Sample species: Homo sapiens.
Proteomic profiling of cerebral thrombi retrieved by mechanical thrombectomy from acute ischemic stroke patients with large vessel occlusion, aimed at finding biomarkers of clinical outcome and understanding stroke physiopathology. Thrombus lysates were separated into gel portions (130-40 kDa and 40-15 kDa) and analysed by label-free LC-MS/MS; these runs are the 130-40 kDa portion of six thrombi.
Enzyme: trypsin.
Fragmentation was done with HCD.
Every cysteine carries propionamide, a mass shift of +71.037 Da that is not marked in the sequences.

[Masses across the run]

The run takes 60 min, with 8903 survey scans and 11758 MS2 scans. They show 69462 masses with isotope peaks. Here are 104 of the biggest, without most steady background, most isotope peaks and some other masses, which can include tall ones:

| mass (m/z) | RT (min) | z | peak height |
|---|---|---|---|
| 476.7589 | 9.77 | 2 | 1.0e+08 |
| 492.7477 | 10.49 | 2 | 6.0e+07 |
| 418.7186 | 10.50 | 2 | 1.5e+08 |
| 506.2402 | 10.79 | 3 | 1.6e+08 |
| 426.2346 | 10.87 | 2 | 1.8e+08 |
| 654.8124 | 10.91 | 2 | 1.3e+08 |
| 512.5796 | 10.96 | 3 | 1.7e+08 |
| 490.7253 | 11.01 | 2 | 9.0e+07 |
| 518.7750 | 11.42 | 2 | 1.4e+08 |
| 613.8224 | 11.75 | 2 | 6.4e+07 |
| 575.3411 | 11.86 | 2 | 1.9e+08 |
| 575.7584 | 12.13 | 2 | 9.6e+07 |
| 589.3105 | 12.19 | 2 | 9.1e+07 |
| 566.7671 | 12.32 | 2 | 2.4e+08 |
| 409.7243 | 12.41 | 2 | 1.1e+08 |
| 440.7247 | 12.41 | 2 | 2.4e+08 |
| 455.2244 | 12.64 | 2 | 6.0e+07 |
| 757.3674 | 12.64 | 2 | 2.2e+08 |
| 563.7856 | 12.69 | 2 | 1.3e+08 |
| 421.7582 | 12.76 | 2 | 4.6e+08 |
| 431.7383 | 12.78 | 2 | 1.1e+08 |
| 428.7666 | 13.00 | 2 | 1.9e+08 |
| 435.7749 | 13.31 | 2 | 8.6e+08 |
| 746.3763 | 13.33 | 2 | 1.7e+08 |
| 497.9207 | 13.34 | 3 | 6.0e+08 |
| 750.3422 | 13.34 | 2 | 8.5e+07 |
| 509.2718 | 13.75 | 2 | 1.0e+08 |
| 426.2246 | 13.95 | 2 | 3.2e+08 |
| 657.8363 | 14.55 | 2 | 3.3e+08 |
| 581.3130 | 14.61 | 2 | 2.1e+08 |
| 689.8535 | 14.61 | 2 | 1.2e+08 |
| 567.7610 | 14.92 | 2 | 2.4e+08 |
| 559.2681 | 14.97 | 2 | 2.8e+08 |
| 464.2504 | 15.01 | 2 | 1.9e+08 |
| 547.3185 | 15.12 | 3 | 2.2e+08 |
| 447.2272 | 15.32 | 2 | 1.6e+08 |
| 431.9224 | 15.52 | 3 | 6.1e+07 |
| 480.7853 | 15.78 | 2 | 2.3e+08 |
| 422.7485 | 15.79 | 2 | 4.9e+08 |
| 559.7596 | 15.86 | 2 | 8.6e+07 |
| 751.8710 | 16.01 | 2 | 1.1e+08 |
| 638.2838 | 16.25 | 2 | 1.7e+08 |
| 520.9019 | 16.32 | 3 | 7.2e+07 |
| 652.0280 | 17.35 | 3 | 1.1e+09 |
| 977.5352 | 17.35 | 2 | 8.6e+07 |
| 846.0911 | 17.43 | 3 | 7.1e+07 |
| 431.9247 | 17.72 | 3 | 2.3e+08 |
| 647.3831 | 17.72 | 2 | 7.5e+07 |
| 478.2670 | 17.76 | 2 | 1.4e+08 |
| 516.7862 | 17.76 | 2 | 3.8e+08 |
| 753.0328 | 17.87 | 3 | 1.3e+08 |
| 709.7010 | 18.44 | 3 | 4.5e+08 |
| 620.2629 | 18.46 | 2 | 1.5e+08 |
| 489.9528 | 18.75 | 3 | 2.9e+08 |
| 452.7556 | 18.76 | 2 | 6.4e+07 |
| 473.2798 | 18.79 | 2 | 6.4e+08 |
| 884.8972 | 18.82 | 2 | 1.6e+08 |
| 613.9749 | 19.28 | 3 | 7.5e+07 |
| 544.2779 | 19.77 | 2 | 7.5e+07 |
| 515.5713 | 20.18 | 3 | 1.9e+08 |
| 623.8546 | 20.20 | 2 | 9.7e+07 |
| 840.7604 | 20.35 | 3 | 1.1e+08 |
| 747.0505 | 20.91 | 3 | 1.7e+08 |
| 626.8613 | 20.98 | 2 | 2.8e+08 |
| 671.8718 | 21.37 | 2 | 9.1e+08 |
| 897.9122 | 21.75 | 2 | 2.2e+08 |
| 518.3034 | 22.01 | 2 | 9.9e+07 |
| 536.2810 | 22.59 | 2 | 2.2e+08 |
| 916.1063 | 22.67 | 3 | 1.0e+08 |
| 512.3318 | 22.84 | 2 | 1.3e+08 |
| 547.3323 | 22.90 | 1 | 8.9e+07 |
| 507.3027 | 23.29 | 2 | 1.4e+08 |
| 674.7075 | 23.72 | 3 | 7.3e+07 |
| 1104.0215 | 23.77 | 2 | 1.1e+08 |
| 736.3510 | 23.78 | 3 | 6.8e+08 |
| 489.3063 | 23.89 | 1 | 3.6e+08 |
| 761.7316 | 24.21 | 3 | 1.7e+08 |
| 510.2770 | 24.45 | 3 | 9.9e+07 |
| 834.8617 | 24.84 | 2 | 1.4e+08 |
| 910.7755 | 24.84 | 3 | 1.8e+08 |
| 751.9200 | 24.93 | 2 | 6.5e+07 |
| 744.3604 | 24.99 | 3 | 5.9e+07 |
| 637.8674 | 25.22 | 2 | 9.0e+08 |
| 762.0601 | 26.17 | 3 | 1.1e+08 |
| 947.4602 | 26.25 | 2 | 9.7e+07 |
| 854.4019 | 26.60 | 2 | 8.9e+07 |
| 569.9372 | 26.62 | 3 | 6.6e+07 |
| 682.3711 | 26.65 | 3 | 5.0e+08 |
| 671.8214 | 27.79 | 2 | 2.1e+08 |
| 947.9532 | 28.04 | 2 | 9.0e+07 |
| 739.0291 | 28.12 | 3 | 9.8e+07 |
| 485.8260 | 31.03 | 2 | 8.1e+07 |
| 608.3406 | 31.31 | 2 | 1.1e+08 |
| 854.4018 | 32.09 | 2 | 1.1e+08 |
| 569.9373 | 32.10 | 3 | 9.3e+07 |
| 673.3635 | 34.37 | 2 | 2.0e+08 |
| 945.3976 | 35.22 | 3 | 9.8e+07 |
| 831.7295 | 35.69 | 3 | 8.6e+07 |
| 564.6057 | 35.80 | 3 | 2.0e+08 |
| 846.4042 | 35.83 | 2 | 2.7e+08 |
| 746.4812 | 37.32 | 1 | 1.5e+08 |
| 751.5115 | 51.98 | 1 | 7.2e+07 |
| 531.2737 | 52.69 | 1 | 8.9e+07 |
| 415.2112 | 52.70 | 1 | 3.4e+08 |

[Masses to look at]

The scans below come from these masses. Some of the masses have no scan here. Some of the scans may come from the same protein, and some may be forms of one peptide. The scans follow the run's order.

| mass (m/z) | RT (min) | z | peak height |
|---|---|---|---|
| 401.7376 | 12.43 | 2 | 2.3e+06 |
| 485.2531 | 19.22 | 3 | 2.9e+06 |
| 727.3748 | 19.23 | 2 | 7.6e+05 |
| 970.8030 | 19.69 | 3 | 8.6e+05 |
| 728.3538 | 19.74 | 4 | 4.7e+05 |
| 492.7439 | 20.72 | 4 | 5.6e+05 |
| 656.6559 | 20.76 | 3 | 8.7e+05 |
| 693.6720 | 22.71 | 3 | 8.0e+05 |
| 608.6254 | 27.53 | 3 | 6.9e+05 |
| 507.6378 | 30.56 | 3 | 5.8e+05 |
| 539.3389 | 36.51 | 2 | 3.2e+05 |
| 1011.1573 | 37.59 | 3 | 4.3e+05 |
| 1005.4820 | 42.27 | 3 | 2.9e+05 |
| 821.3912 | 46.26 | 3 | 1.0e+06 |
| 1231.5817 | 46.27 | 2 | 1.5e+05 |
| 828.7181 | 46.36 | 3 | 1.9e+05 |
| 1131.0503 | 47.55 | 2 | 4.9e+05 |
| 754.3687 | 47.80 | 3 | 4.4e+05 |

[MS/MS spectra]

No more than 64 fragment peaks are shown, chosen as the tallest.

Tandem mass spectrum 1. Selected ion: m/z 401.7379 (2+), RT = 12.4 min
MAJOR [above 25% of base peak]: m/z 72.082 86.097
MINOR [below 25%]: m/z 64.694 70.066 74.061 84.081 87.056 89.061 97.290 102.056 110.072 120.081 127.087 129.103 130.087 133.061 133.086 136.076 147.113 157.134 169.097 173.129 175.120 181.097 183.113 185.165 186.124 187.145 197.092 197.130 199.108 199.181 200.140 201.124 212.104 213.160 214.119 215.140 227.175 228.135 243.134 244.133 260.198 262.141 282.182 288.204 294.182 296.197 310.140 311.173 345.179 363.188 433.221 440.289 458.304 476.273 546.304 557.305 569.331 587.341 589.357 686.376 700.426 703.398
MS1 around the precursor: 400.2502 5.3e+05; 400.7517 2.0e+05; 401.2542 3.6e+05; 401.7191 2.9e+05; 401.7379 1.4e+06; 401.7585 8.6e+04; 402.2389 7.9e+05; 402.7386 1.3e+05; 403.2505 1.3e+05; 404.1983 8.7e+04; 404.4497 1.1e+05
Sequence: VNILTDK
Conf.: 99%
Other contenders: none in contention
Protein: Spectrin alpha chain, erythrocytic 1 (SPTA1, P02549)
Peak annotations:
mz,ion
72.082,V immonium
74.061,T immonium
84.081,K-NH3 immonium
86.097,L/I immonium
87.056,N immonium
129.103,y1-H2O
130.087,y1-NH3
147.113,y1
186.124,a2
187.145,LT-CO internal
197.092,b2-NH3
197.130,LT-H2O internal
199.181,IL-CO internal
200.140,NI-CO internal
214.119,b2
215.140,LT internal
227.175,IL internal
228.135,NI internal
244.133,y2-H2O
262.141,y2
345.179,y3-H2O
363.188,y3
440.289,b4
476.273,y4
589.357,y5
686.376,y6-NH3
703.398,y6

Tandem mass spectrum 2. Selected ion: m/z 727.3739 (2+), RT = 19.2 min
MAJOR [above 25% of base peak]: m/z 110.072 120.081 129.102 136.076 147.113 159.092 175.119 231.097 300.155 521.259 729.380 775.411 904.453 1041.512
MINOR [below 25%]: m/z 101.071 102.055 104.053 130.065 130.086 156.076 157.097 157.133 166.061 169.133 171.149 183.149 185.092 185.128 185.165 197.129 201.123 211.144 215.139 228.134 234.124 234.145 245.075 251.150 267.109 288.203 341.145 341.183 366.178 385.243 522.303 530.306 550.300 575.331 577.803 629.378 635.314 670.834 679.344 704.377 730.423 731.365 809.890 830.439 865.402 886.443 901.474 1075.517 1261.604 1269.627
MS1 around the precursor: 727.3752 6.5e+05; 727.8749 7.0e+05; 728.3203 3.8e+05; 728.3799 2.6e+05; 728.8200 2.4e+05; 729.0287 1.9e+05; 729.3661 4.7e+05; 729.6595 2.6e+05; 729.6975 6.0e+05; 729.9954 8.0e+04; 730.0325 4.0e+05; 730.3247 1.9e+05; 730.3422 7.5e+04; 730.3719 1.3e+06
Sequence: LADLHEAETWIR
Conf.: 99%
Other contenders: none in contention
Protein: Spectrin alpha chain, erythrocytic 1 (SPTA1, P02549)
Peak annotations:
mz,ion
102.055,E immonium
110.072,H immonium
157.133,a2
159.092,W immonium
175.119,y1
185.128,b2
231.097,ET internal
251.150,LH internal
267.109,HE internal
288.203,y2
300.155,b3
366.178,DLH internal
521.259,y8^2+
522.303,a5
550.300,b5
575.331,y4
577.803,y9^2+
635.314,y10^2+
670.834,y11^2+
679.344,b6
704.377,y5
775.411,y6
886.443,y7-H2O
904.453,y7
1041.512,y8
1269.627,y10

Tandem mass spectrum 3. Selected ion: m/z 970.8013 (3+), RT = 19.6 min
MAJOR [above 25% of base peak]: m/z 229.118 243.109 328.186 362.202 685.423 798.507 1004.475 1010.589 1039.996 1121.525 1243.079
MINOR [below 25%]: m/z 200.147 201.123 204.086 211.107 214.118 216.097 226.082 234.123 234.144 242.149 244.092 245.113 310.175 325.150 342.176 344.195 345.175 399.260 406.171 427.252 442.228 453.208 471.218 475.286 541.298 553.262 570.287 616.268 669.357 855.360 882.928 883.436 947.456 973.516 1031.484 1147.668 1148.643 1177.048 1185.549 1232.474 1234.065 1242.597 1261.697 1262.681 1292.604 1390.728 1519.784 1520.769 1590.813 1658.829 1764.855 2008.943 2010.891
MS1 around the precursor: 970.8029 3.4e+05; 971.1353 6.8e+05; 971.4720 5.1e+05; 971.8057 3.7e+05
Sequence: VVEVNQYANECAEENHPDLPLIQSK
Conf.: 98%
Other contenders: none in contention
Protein: Spectrin alpha chain, erythrocytic 1 (SPTA1, P02549)
Peak annotations:
mz,ion
201.123,VE-CO internal
211.107,VE-H2O internal
214.118,VN internal
216.097,QS internal
226.082,NE-H2O internal
229.118,VE internal
234.144,y2
242.149,IQ internal
243.109,NQ internal
244.092,NE internal
310.175,b3-H2O
328.186,b3
342.176,VNQ internal
344.195,y3-H2O
345.175,y3-NH3
362.202,y3
399.260,a4
406.171,NQY internal
427.252,b4
442.228,VEVN internal
471.218,EVNQ internal
475.286,y4
541.298,b5
669.357,b6
685.423,y6
798.507,y7
882.928,y15^2+
883.436,y15^2+ isotope
947.456,y16^2+
1004.475,y17^2+
1010.589,y9
1031.484,y18-NH3^2+
1039.996,y18^2+
1121.525,y19^2+
1177.048,y20-NH3^2+
1185.549,y20^2+
1234.065,y21-NH3^2+
1261.697,y11
1390.728,y12
1519.784,y13
1590.813,y14
1764.855,y15

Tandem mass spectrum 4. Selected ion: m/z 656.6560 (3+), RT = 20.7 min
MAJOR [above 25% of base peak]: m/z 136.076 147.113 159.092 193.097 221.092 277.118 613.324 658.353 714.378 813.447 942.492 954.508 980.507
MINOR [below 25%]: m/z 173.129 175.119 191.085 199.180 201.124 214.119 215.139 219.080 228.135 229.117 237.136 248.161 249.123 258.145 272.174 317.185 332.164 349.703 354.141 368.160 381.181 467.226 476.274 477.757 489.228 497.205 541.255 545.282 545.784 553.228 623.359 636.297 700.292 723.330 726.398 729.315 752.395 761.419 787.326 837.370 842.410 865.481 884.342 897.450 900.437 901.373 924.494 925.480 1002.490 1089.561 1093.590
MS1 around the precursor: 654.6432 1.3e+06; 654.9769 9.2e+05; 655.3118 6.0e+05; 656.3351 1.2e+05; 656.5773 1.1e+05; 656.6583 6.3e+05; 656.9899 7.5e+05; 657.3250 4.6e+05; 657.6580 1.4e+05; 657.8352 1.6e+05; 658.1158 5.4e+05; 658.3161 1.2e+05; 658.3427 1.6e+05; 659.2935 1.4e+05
Sequence: KHEAFLLDLNSFGDSM[Oxidation]K
Conf.: 99%
Other contenders: none in contention
Protein: Spectrin alpha chain, erythrocytic 1 (SPTA1, P02549)
Peak annotations:
mz,ion
147.113,y1
277.118,y5^2+
317.185,y3-CH4SO
381.181,y3
477.757,b8^2+
489.228,y5-CH4SO
553.228,y5
636.297,y6-CH4SO
700.292,y6
723.330,y7-CH4SO
726.398,b6
787.326,y7
837.370,y8-CH4SO
884.342,y8-NH3
901.373,y8
954.508,b8

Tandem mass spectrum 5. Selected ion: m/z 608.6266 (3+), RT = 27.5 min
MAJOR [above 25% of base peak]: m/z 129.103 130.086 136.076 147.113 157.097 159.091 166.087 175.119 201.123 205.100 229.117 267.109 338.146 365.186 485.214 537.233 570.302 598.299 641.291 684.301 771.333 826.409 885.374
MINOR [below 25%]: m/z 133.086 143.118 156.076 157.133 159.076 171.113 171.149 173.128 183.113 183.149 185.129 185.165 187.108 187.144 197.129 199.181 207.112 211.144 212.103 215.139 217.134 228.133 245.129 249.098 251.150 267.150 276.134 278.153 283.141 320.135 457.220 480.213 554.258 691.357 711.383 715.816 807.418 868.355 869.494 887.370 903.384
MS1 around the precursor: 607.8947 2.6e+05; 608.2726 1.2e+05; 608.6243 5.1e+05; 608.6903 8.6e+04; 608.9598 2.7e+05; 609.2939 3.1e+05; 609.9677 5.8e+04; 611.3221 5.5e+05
Sequence: HEAFLLDLNSFGDSMK
Conf.: 99%
Other contenders: none in contention
Protein: Spectrin alpha chain, erythrocytic 1 (SPTA1, P02549)
Peak annotations:
mz,ion
129.103,y1-H2O
130.086,y1-NH3
147.113,y1
201.123,LD-CO internal
228.133,LN internal
229.117,LD internal
249.098,b2-H2O
267.109,b2
278.153,y2
320.135,b3-H2O
338.146,b3
365.186,y3
457.220,a4
480.213,y4
485.214,b4
537.233,y5
570.302,a5
598.299,b5
684.301,y6
711.383,b6
771.333,y7
826.409,b7
868.355,y8-NH3
885.374,y8

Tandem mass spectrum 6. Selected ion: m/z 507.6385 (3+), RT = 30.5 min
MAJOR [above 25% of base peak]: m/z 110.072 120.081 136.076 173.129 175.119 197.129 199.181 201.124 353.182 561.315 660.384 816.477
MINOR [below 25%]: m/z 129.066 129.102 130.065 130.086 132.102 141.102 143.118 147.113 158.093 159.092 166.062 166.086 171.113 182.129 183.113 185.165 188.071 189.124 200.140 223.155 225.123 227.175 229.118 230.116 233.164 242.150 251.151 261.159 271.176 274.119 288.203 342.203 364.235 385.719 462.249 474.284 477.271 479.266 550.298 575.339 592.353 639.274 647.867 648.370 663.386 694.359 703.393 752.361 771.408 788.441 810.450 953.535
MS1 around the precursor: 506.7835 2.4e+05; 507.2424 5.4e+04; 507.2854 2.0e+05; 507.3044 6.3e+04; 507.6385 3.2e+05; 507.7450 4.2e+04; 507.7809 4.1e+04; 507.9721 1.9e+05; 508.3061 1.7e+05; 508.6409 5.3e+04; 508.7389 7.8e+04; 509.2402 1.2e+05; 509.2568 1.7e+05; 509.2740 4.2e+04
Sequence: LLDLLHLQLICR
Conf.: 95%
Other contenders: none in contention
Protein: Spectrin alpha chain, erythrocytic 1 (SPTA1, P02549)
Peak annotations:
mz,ion
110.072,H immonium
158.093,y1-NH3
175.119,y1
199.181,a2
227.175,b2
342.203,b3
364.235,LLH internal
462.249,y3
477.271,y7^2+
575.339,y4
647.867,y10^2+
648.370,y10^2+ isotope
703.393,y5
816.477,y6
953.535,y7

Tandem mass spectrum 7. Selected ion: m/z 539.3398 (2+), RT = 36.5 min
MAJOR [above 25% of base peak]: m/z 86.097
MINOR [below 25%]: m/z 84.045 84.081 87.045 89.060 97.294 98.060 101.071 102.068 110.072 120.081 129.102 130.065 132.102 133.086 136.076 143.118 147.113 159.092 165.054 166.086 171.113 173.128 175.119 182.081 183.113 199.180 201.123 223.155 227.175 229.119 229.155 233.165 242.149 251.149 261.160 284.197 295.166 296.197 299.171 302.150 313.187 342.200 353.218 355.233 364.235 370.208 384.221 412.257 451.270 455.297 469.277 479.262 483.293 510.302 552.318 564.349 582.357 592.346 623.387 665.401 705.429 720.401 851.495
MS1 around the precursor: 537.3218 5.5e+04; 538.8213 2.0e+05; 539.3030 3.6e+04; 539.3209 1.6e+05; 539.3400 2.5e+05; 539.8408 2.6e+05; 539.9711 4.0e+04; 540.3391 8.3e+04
Against scan 6, this peptide measures about 443.23 Da lighter. The peaks in common include scan 6's b2 and b3. Shifted by that mass: that scan's y7 to 510.302 (y4 here).
Sequence: LLDLLHLQL
Conf.: 65%
Other contenders: none in contention
Protein: Spectrin alpha chain, erythrocytic 1 (SPTA1, P02549), if the peptide is right
Peak annotations:
mz,ion
84.045,Q-NH3 immonium
86.097,L/I immonium
101.071,Q immonium
110.072,H immonium
132.102,y1
199.180,a2
201.123,LD-CO internal
223.155,LH-CO internal
227.175,b2
229.119,LD internal
242.149,y2-H2O
251.149,LH internal
342.200,b3
353.218,b6^2+
355.233,y3-H2O
364.235,LLH internal
479.262,DLLH internal
510.302,y4
623.387,y5
705.429,b6
851.495,y7

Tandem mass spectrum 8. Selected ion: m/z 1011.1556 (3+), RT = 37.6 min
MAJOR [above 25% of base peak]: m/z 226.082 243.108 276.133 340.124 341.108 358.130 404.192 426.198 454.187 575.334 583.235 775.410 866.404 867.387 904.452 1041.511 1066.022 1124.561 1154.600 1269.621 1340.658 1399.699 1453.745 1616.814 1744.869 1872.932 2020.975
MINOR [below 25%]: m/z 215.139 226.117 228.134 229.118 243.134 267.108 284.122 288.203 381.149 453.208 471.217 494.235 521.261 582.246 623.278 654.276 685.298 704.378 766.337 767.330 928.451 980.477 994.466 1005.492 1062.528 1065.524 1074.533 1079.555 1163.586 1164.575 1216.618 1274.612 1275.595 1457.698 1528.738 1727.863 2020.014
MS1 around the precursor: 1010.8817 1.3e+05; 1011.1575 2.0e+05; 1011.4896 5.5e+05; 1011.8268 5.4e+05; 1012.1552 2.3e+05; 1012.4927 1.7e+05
Against scan 2, this peptide measures about 1577.71 Da heavier. The peaks in common include scan 2's y2, y4, y5, y6, y7, y8, y8^2+ and y10.
Sequence: QNDLEANVQFQQYLADLHEAETWIR
Conf.: 99%
Other contenders: none in contention
Protein: Spectrin alpha chain, erythrocytic 1 (SPTA1, P02549)
Peak annotations:
mz,ion
215.139,LE-CO internal
226.082,b2-NH3
228.134,VQ internal
229.118,DL internal
243.108,b2
243.134,LE internal
267.108,HE internal
276.133,QF internal
288.203,y2
340.124,b3-H2O
341.108,b3-NH3
358.130,b3
404.192,QFQ internal
453.208,b4-H2O
454.187,b4-NH3
471.217,b4
521.261,y8^2+
575.334,y4
582.246,b5-H2O
583.235,b5-NH3
654.276,b6-NH3
704.378,y5
767.330,b7-H2O
775.410,y6
866.404,b8-H2O
867.387,b8-NH3
904.452,y7
928.451,y15-NH3^2+
994.466,b9-H2O
1005.492,p-NH3^3+
1041.511,y8
1065.524,y17-H2O^2+
1066.022,y17-NH3^2+
1074.533,y17^2+
1154.600,y9
1216.618,y20^2+
1269.621,y10
1340.658,y11
1453.745,y12
1616.814,y13
1727.863,y14-NH3
1744.869,y14
1872.932,y15
2020.014,y16

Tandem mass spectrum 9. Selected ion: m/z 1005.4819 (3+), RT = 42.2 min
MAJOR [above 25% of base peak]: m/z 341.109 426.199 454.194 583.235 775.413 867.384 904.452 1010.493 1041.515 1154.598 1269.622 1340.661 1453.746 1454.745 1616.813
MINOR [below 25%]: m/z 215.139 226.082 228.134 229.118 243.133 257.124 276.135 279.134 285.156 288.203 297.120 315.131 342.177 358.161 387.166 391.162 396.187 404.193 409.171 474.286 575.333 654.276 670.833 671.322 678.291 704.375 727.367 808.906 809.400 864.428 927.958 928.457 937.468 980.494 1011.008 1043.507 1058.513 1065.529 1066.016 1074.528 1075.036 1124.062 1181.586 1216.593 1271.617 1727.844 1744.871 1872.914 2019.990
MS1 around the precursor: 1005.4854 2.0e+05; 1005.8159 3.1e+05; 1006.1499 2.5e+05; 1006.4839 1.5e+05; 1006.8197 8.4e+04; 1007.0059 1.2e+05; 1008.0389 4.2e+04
Relative to scan 8, the neutral mass is about 17.02 Da lighter. Shared peaks include scan 8's y11, y12, y13, y14, y15, y16, y17^2+ and y20^2+. Shifted by that mass: scan 8's b2 to 226.082, b3 to 341.109, b4 to 454.194.
Sequence: [Gln->pyro-Glu]-QNDLEANVQFQQYLADLHEAETWIR
Conf.: 99%
Other contenders: none in contention
Protein: Spectrin alpha chain, erythrocytic 1 (SPTA1, P02549)
Peak annotations:
mz,ion
215.139,LE-CO internal
226.082,b2
228.134,VQ internal
229.118,DL internal
243.133,LE internal
257.124,QQ internal
276.135,QF internal
285.156,ANV internal
288.203,y2
297.120,EAN-H2O internal
315.131,EAN internal
341.109,b3
342.177,NVQ internal
358.161,DLE internal
404.193,QFQ internal
426.199,a4
454.194,b4
474.286,y3
575.333,y4
583.235,b5
654.276,b6
670.833,y11^2+
704.375,y5
727.367,y12^2+
775.413,y6
808.906,y13^2+
864.428,y14-NH3^2+
867.384,b8
904.452,y7
927.958,y15-H2O^2+
928.457,y15-NH3^2+
1010.493,y16^2+
1041.515,y8
1065.529,y17-H2O^2+
1066.016,y17-NH3^2+
1074.528,y17^2+
1075.036,y17^2+ isotope
1124.062,y18^2+
1154.598,y9
1216.593,y20^2+
1269.622,y10
1340.661,y11
1453.746,y12
1454.745,y12 isotope
1616.813,y13
1727.844,y14-NH3
1744.871,y14
1872.914,y15
2019.990,y16

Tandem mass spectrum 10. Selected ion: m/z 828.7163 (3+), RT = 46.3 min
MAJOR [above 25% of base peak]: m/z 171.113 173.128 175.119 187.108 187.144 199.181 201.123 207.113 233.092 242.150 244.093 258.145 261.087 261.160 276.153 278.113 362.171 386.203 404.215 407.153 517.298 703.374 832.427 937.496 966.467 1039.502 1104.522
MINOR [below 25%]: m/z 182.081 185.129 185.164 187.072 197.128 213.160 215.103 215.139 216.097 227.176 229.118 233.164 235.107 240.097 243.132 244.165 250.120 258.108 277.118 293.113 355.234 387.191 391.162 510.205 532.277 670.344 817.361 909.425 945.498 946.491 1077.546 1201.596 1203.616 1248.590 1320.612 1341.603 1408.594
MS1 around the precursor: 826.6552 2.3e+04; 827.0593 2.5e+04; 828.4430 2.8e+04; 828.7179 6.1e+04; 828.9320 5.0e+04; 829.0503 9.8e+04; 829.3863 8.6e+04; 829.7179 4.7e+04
Sequence: YNEFLLAYEAGDMLEWIQEK and a sodium ion in place of a proton (+21.982 Da), position not fixed by the fragments
Conf.: 90%
Other contenders: none in contention
Protein: Spectrin alpha chain, erythrocytic 1 (SPTA1, P02549)
Peak annotations:
mz,ion
244.093,AGD internal
250.120,a2
258.145,y2-H2O
261.087,b2-NH3
276.153,y2
278.113,b2
386.203,y3-H2O
387.191,y3-NH3
391.162,NEF internal
404.215,y3
407.153,b3
517.298,y4
703.374,y5
817.361,y13^2+
832.427,y6
909.425,y15^2+
945.498,y7
1039.502,y17^2+
1248.590,y10
1408.594,b12

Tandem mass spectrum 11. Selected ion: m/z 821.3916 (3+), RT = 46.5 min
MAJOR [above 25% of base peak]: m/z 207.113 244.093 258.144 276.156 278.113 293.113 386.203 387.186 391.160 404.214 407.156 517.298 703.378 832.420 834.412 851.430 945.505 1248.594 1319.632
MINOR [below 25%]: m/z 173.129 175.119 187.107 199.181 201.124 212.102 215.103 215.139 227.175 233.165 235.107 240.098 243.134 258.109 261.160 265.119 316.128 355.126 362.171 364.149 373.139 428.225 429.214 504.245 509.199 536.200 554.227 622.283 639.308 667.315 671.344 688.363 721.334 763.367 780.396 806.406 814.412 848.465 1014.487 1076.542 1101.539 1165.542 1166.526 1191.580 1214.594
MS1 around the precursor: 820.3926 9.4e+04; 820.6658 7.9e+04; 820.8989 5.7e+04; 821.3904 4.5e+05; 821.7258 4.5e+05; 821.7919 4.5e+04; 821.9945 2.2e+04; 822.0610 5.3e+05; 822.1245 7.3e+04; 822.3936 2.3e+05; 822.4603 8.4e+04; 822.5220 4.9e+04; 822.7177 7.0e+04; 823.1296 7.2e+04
Against scan 10, the neutral mass is about 21.97 Da lighter. The peaks in common include that scan's b3, y2, y3, y4, y5, y6, y7 and y10.
Sequence: YNEFLLAYEAGDMLEWIQEK
Conf.: 99%
Other contenders: none in contention
Protein: Spectrin alpha chain, erythrocytic 1 (SPTA1, P02549)
Peak annotations:
mz,ion
199.181,LL-CO internal
207.113,AY-CO internal
215.139,LE-CO internal
227.175,LL internal
233.165,FL-CO internal
235.107,AY internal
240.098,QE-H2O internal
243.134,LE internal
244.093,NE internal
258.109,QE internal
258.144,y2-H2O
261.160,FL internal
265.119,YE-CO internal
276.156,y2
278.113,b2
293.113,YE internal
316.128,EW internal
364.149,AYE internal
386.203,y3-H2O
387.186,y3-NH3
391.160,NEF internal
404.214,y3
407.156,b3
429.214,LEW internal
504.245,NEFL internal
517.298,y4
554.227,b4
667.315,b5
703.378,y5
763.367,b6-NH3
780.396,b6
814.412,y6-H2O
832.420,y6
834.412,b7-NH3
851.430,b7
945.505,y7
1014.487,b8
1076.542,y8
1191.580,y9
1248.594,y10
1319.632,y11

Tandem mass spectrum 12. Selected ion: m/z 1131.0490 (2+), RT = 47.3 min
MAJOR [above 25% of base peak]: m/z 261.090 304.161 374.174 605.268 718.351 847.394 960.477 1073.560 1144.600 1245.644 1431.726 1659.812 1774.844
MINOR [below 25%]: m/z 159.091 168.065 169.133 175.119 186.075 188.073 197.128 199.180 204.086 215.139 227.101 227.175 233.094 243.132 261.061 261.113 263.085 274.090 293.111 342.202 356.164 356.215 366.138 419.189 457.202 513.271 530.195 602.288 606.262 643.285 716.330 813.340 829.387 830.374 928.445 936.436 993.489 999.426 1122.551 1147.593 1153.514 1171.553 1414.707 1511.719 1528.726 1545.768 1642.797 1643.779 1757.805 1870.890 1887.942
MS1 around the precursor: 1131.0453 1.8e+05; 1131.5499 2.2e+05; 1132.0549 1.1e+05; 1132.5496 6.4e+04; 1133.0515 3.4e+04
Sequence: MEILDNNWTALLELWDER
Conf.: 99%
Other contenders: none in contention
Protein: Spectrin alpha chain, erythrocytic 1 (SPTA1, P02549)
Peak annotations:
mz,ion
159.091,W immonium
175.119,y1
199.180,IL-CO internal
215.139,EI-CO internal
227.175,IL internal
233.094,a2
243.132,EI internal
261.090,b2
304.161,y2
342.202,ILD internal
356.164,b3-H2O
356.215,EIL internal
374.174,b3
419.189,y3
457.202,LDNN internal
530.195,DNNW internal
602.288,b5
605.268,y4
716.330,b6
718.351,y5
813.340,b7-NH3
829.387,y6-H2O
830.374,b7
847.394,y6
960.477,y7
999.426,b8-NH3
1073.560,y8
1144.600,y9
1245.644,y10
1414.707,b12
1431.726,y11
1545.768,y12
1642.797,y13-NH3
1659.812,y13
1757.805,y14-NH3
1774.844,y14
1870.890,y15-NH3

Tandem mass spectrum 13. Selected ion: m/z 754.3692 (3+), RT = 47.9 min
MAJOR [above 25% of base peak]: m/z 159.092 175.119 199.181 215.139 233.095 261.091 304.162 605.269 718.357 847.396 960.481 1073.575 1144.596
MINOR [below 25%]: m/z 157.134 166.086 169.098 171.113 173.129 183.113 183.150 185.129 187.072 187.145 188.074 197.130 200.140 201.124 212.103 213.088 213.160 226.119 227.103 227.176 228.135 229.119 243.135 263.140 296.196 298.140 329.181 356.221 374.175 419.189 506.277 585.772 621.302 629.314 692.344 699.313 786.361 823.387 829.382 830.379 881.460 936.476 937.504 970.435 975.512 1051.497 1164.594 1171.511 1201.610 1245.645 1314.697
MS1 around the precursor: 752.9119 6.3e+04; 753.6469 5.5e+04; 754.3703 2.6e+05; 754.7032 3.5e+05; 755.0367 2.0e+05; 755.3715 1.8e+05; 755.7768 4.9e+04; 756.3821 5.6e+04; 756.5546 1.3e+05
Same neutral mass as scan 12, in a different charge state. The peaks in common include that scan's y2, y3, y4, y5, y6, y7, y9 and y10.
Sequence: MEILDNNWTALLELWDER
Conf.: 99%
Other contenders: none in contention
Protein: Spectrin alpha chain, erythrocytic 1 (SPTA1, P02549)
Peak annotations:
mz,ion
157.134,AL-CO internal
159.092,W immonium
175.119,y1
185.129,AL internal
199.181,IL-CO internal
201.124,LD-CO internal
215.139,EI-CO internal
227.176,IL internal
229.119,LD internal
233.095,a2
243.135,EI internal
261.091,b2
304.162,y2
356.221,EIL internal
374.175,b3
419.189,y3
605.269,y4
718.357,y5
829.382,y6-H2O
830.379,b7
847.396,y6
960.481,y7
1144.596,y9
1171.511,b10-NH3
1245.645,y10

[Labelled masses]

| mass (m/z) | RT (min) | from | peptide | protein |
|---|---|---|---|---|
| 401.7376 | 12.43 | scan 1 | VNILTDK | SPTA1 |
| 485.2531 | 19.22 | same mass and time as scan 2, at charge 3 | LADLHEAETWIR | SPTA1 |
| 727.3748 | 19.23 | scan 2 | LADLHEAETWIR | SPTA1 |
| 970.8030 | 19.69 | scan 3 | VVEVNQYANECAEENHPDLPLIQSK | SPTA1 |
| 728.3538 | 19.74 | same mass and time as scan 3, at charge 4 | VVEVNQYANECAEENHPDLPLIQSK | SPTA1 |
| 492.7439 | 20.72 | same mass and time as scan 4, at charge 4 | KHEAFLLDLNSFGDSM[Oxidation]K | SPTA1 |
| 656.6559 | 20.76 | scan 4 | KHEAFLLDLNSFGDSM[Oxidation]K | SPTA1 |
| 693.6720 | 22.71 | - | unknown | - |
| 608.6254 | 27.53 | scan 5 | HEAFLLDLNSFGDSMK | SPTA1 |
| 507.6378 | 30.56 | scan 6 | LLDLLHLQLICR | SPTA1 |
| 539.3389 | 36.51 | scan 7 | LLDLLHLQL (uncertain) | SPTA1, if the peptide is right |
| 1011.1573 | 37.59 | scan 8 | QNDLEANVQFQQYLADLHEAETWIR | SPTA1 |
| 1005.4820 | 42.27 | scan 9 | [Gln->pyro-Glu]-QNDLEANVQFQQYLADLHEAETWIR | SPTA1 |
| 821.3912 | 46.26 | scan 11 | YNEFLLAYEAGDMLEWIQEK | SPTA1 |
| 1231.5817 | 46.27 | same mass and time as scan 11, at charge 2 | YNEFLLAYEAGDMLEWIQEK | SPTA1 |
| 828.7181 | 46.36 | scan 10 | YNEFLLAYEAGDMLEWIQEK with a sodium ion in place of a proton (+21.982 Da) (unlocalised) | SPTA1 |
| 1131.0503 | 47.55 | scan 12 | MEILDNNWTALLELWDER | SPTA1 |
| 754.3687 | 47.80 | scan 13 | MEILDNNWTALLELWDER | SPTA1 |

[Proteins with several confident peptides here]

- Scans 1, 2, 3, 4, 5, 6, 8, 9, 10, 11, 12 and 13: 9 peptides of Spectrin alpha chain, erythrocytic 1 (SPTA1, P02549). These scans cover residues 73-79, 214-238, 451-468, 789-800, 892-916, 940-956 and 1082-1101 of its 2419 residues. Scan 7 may belong here too.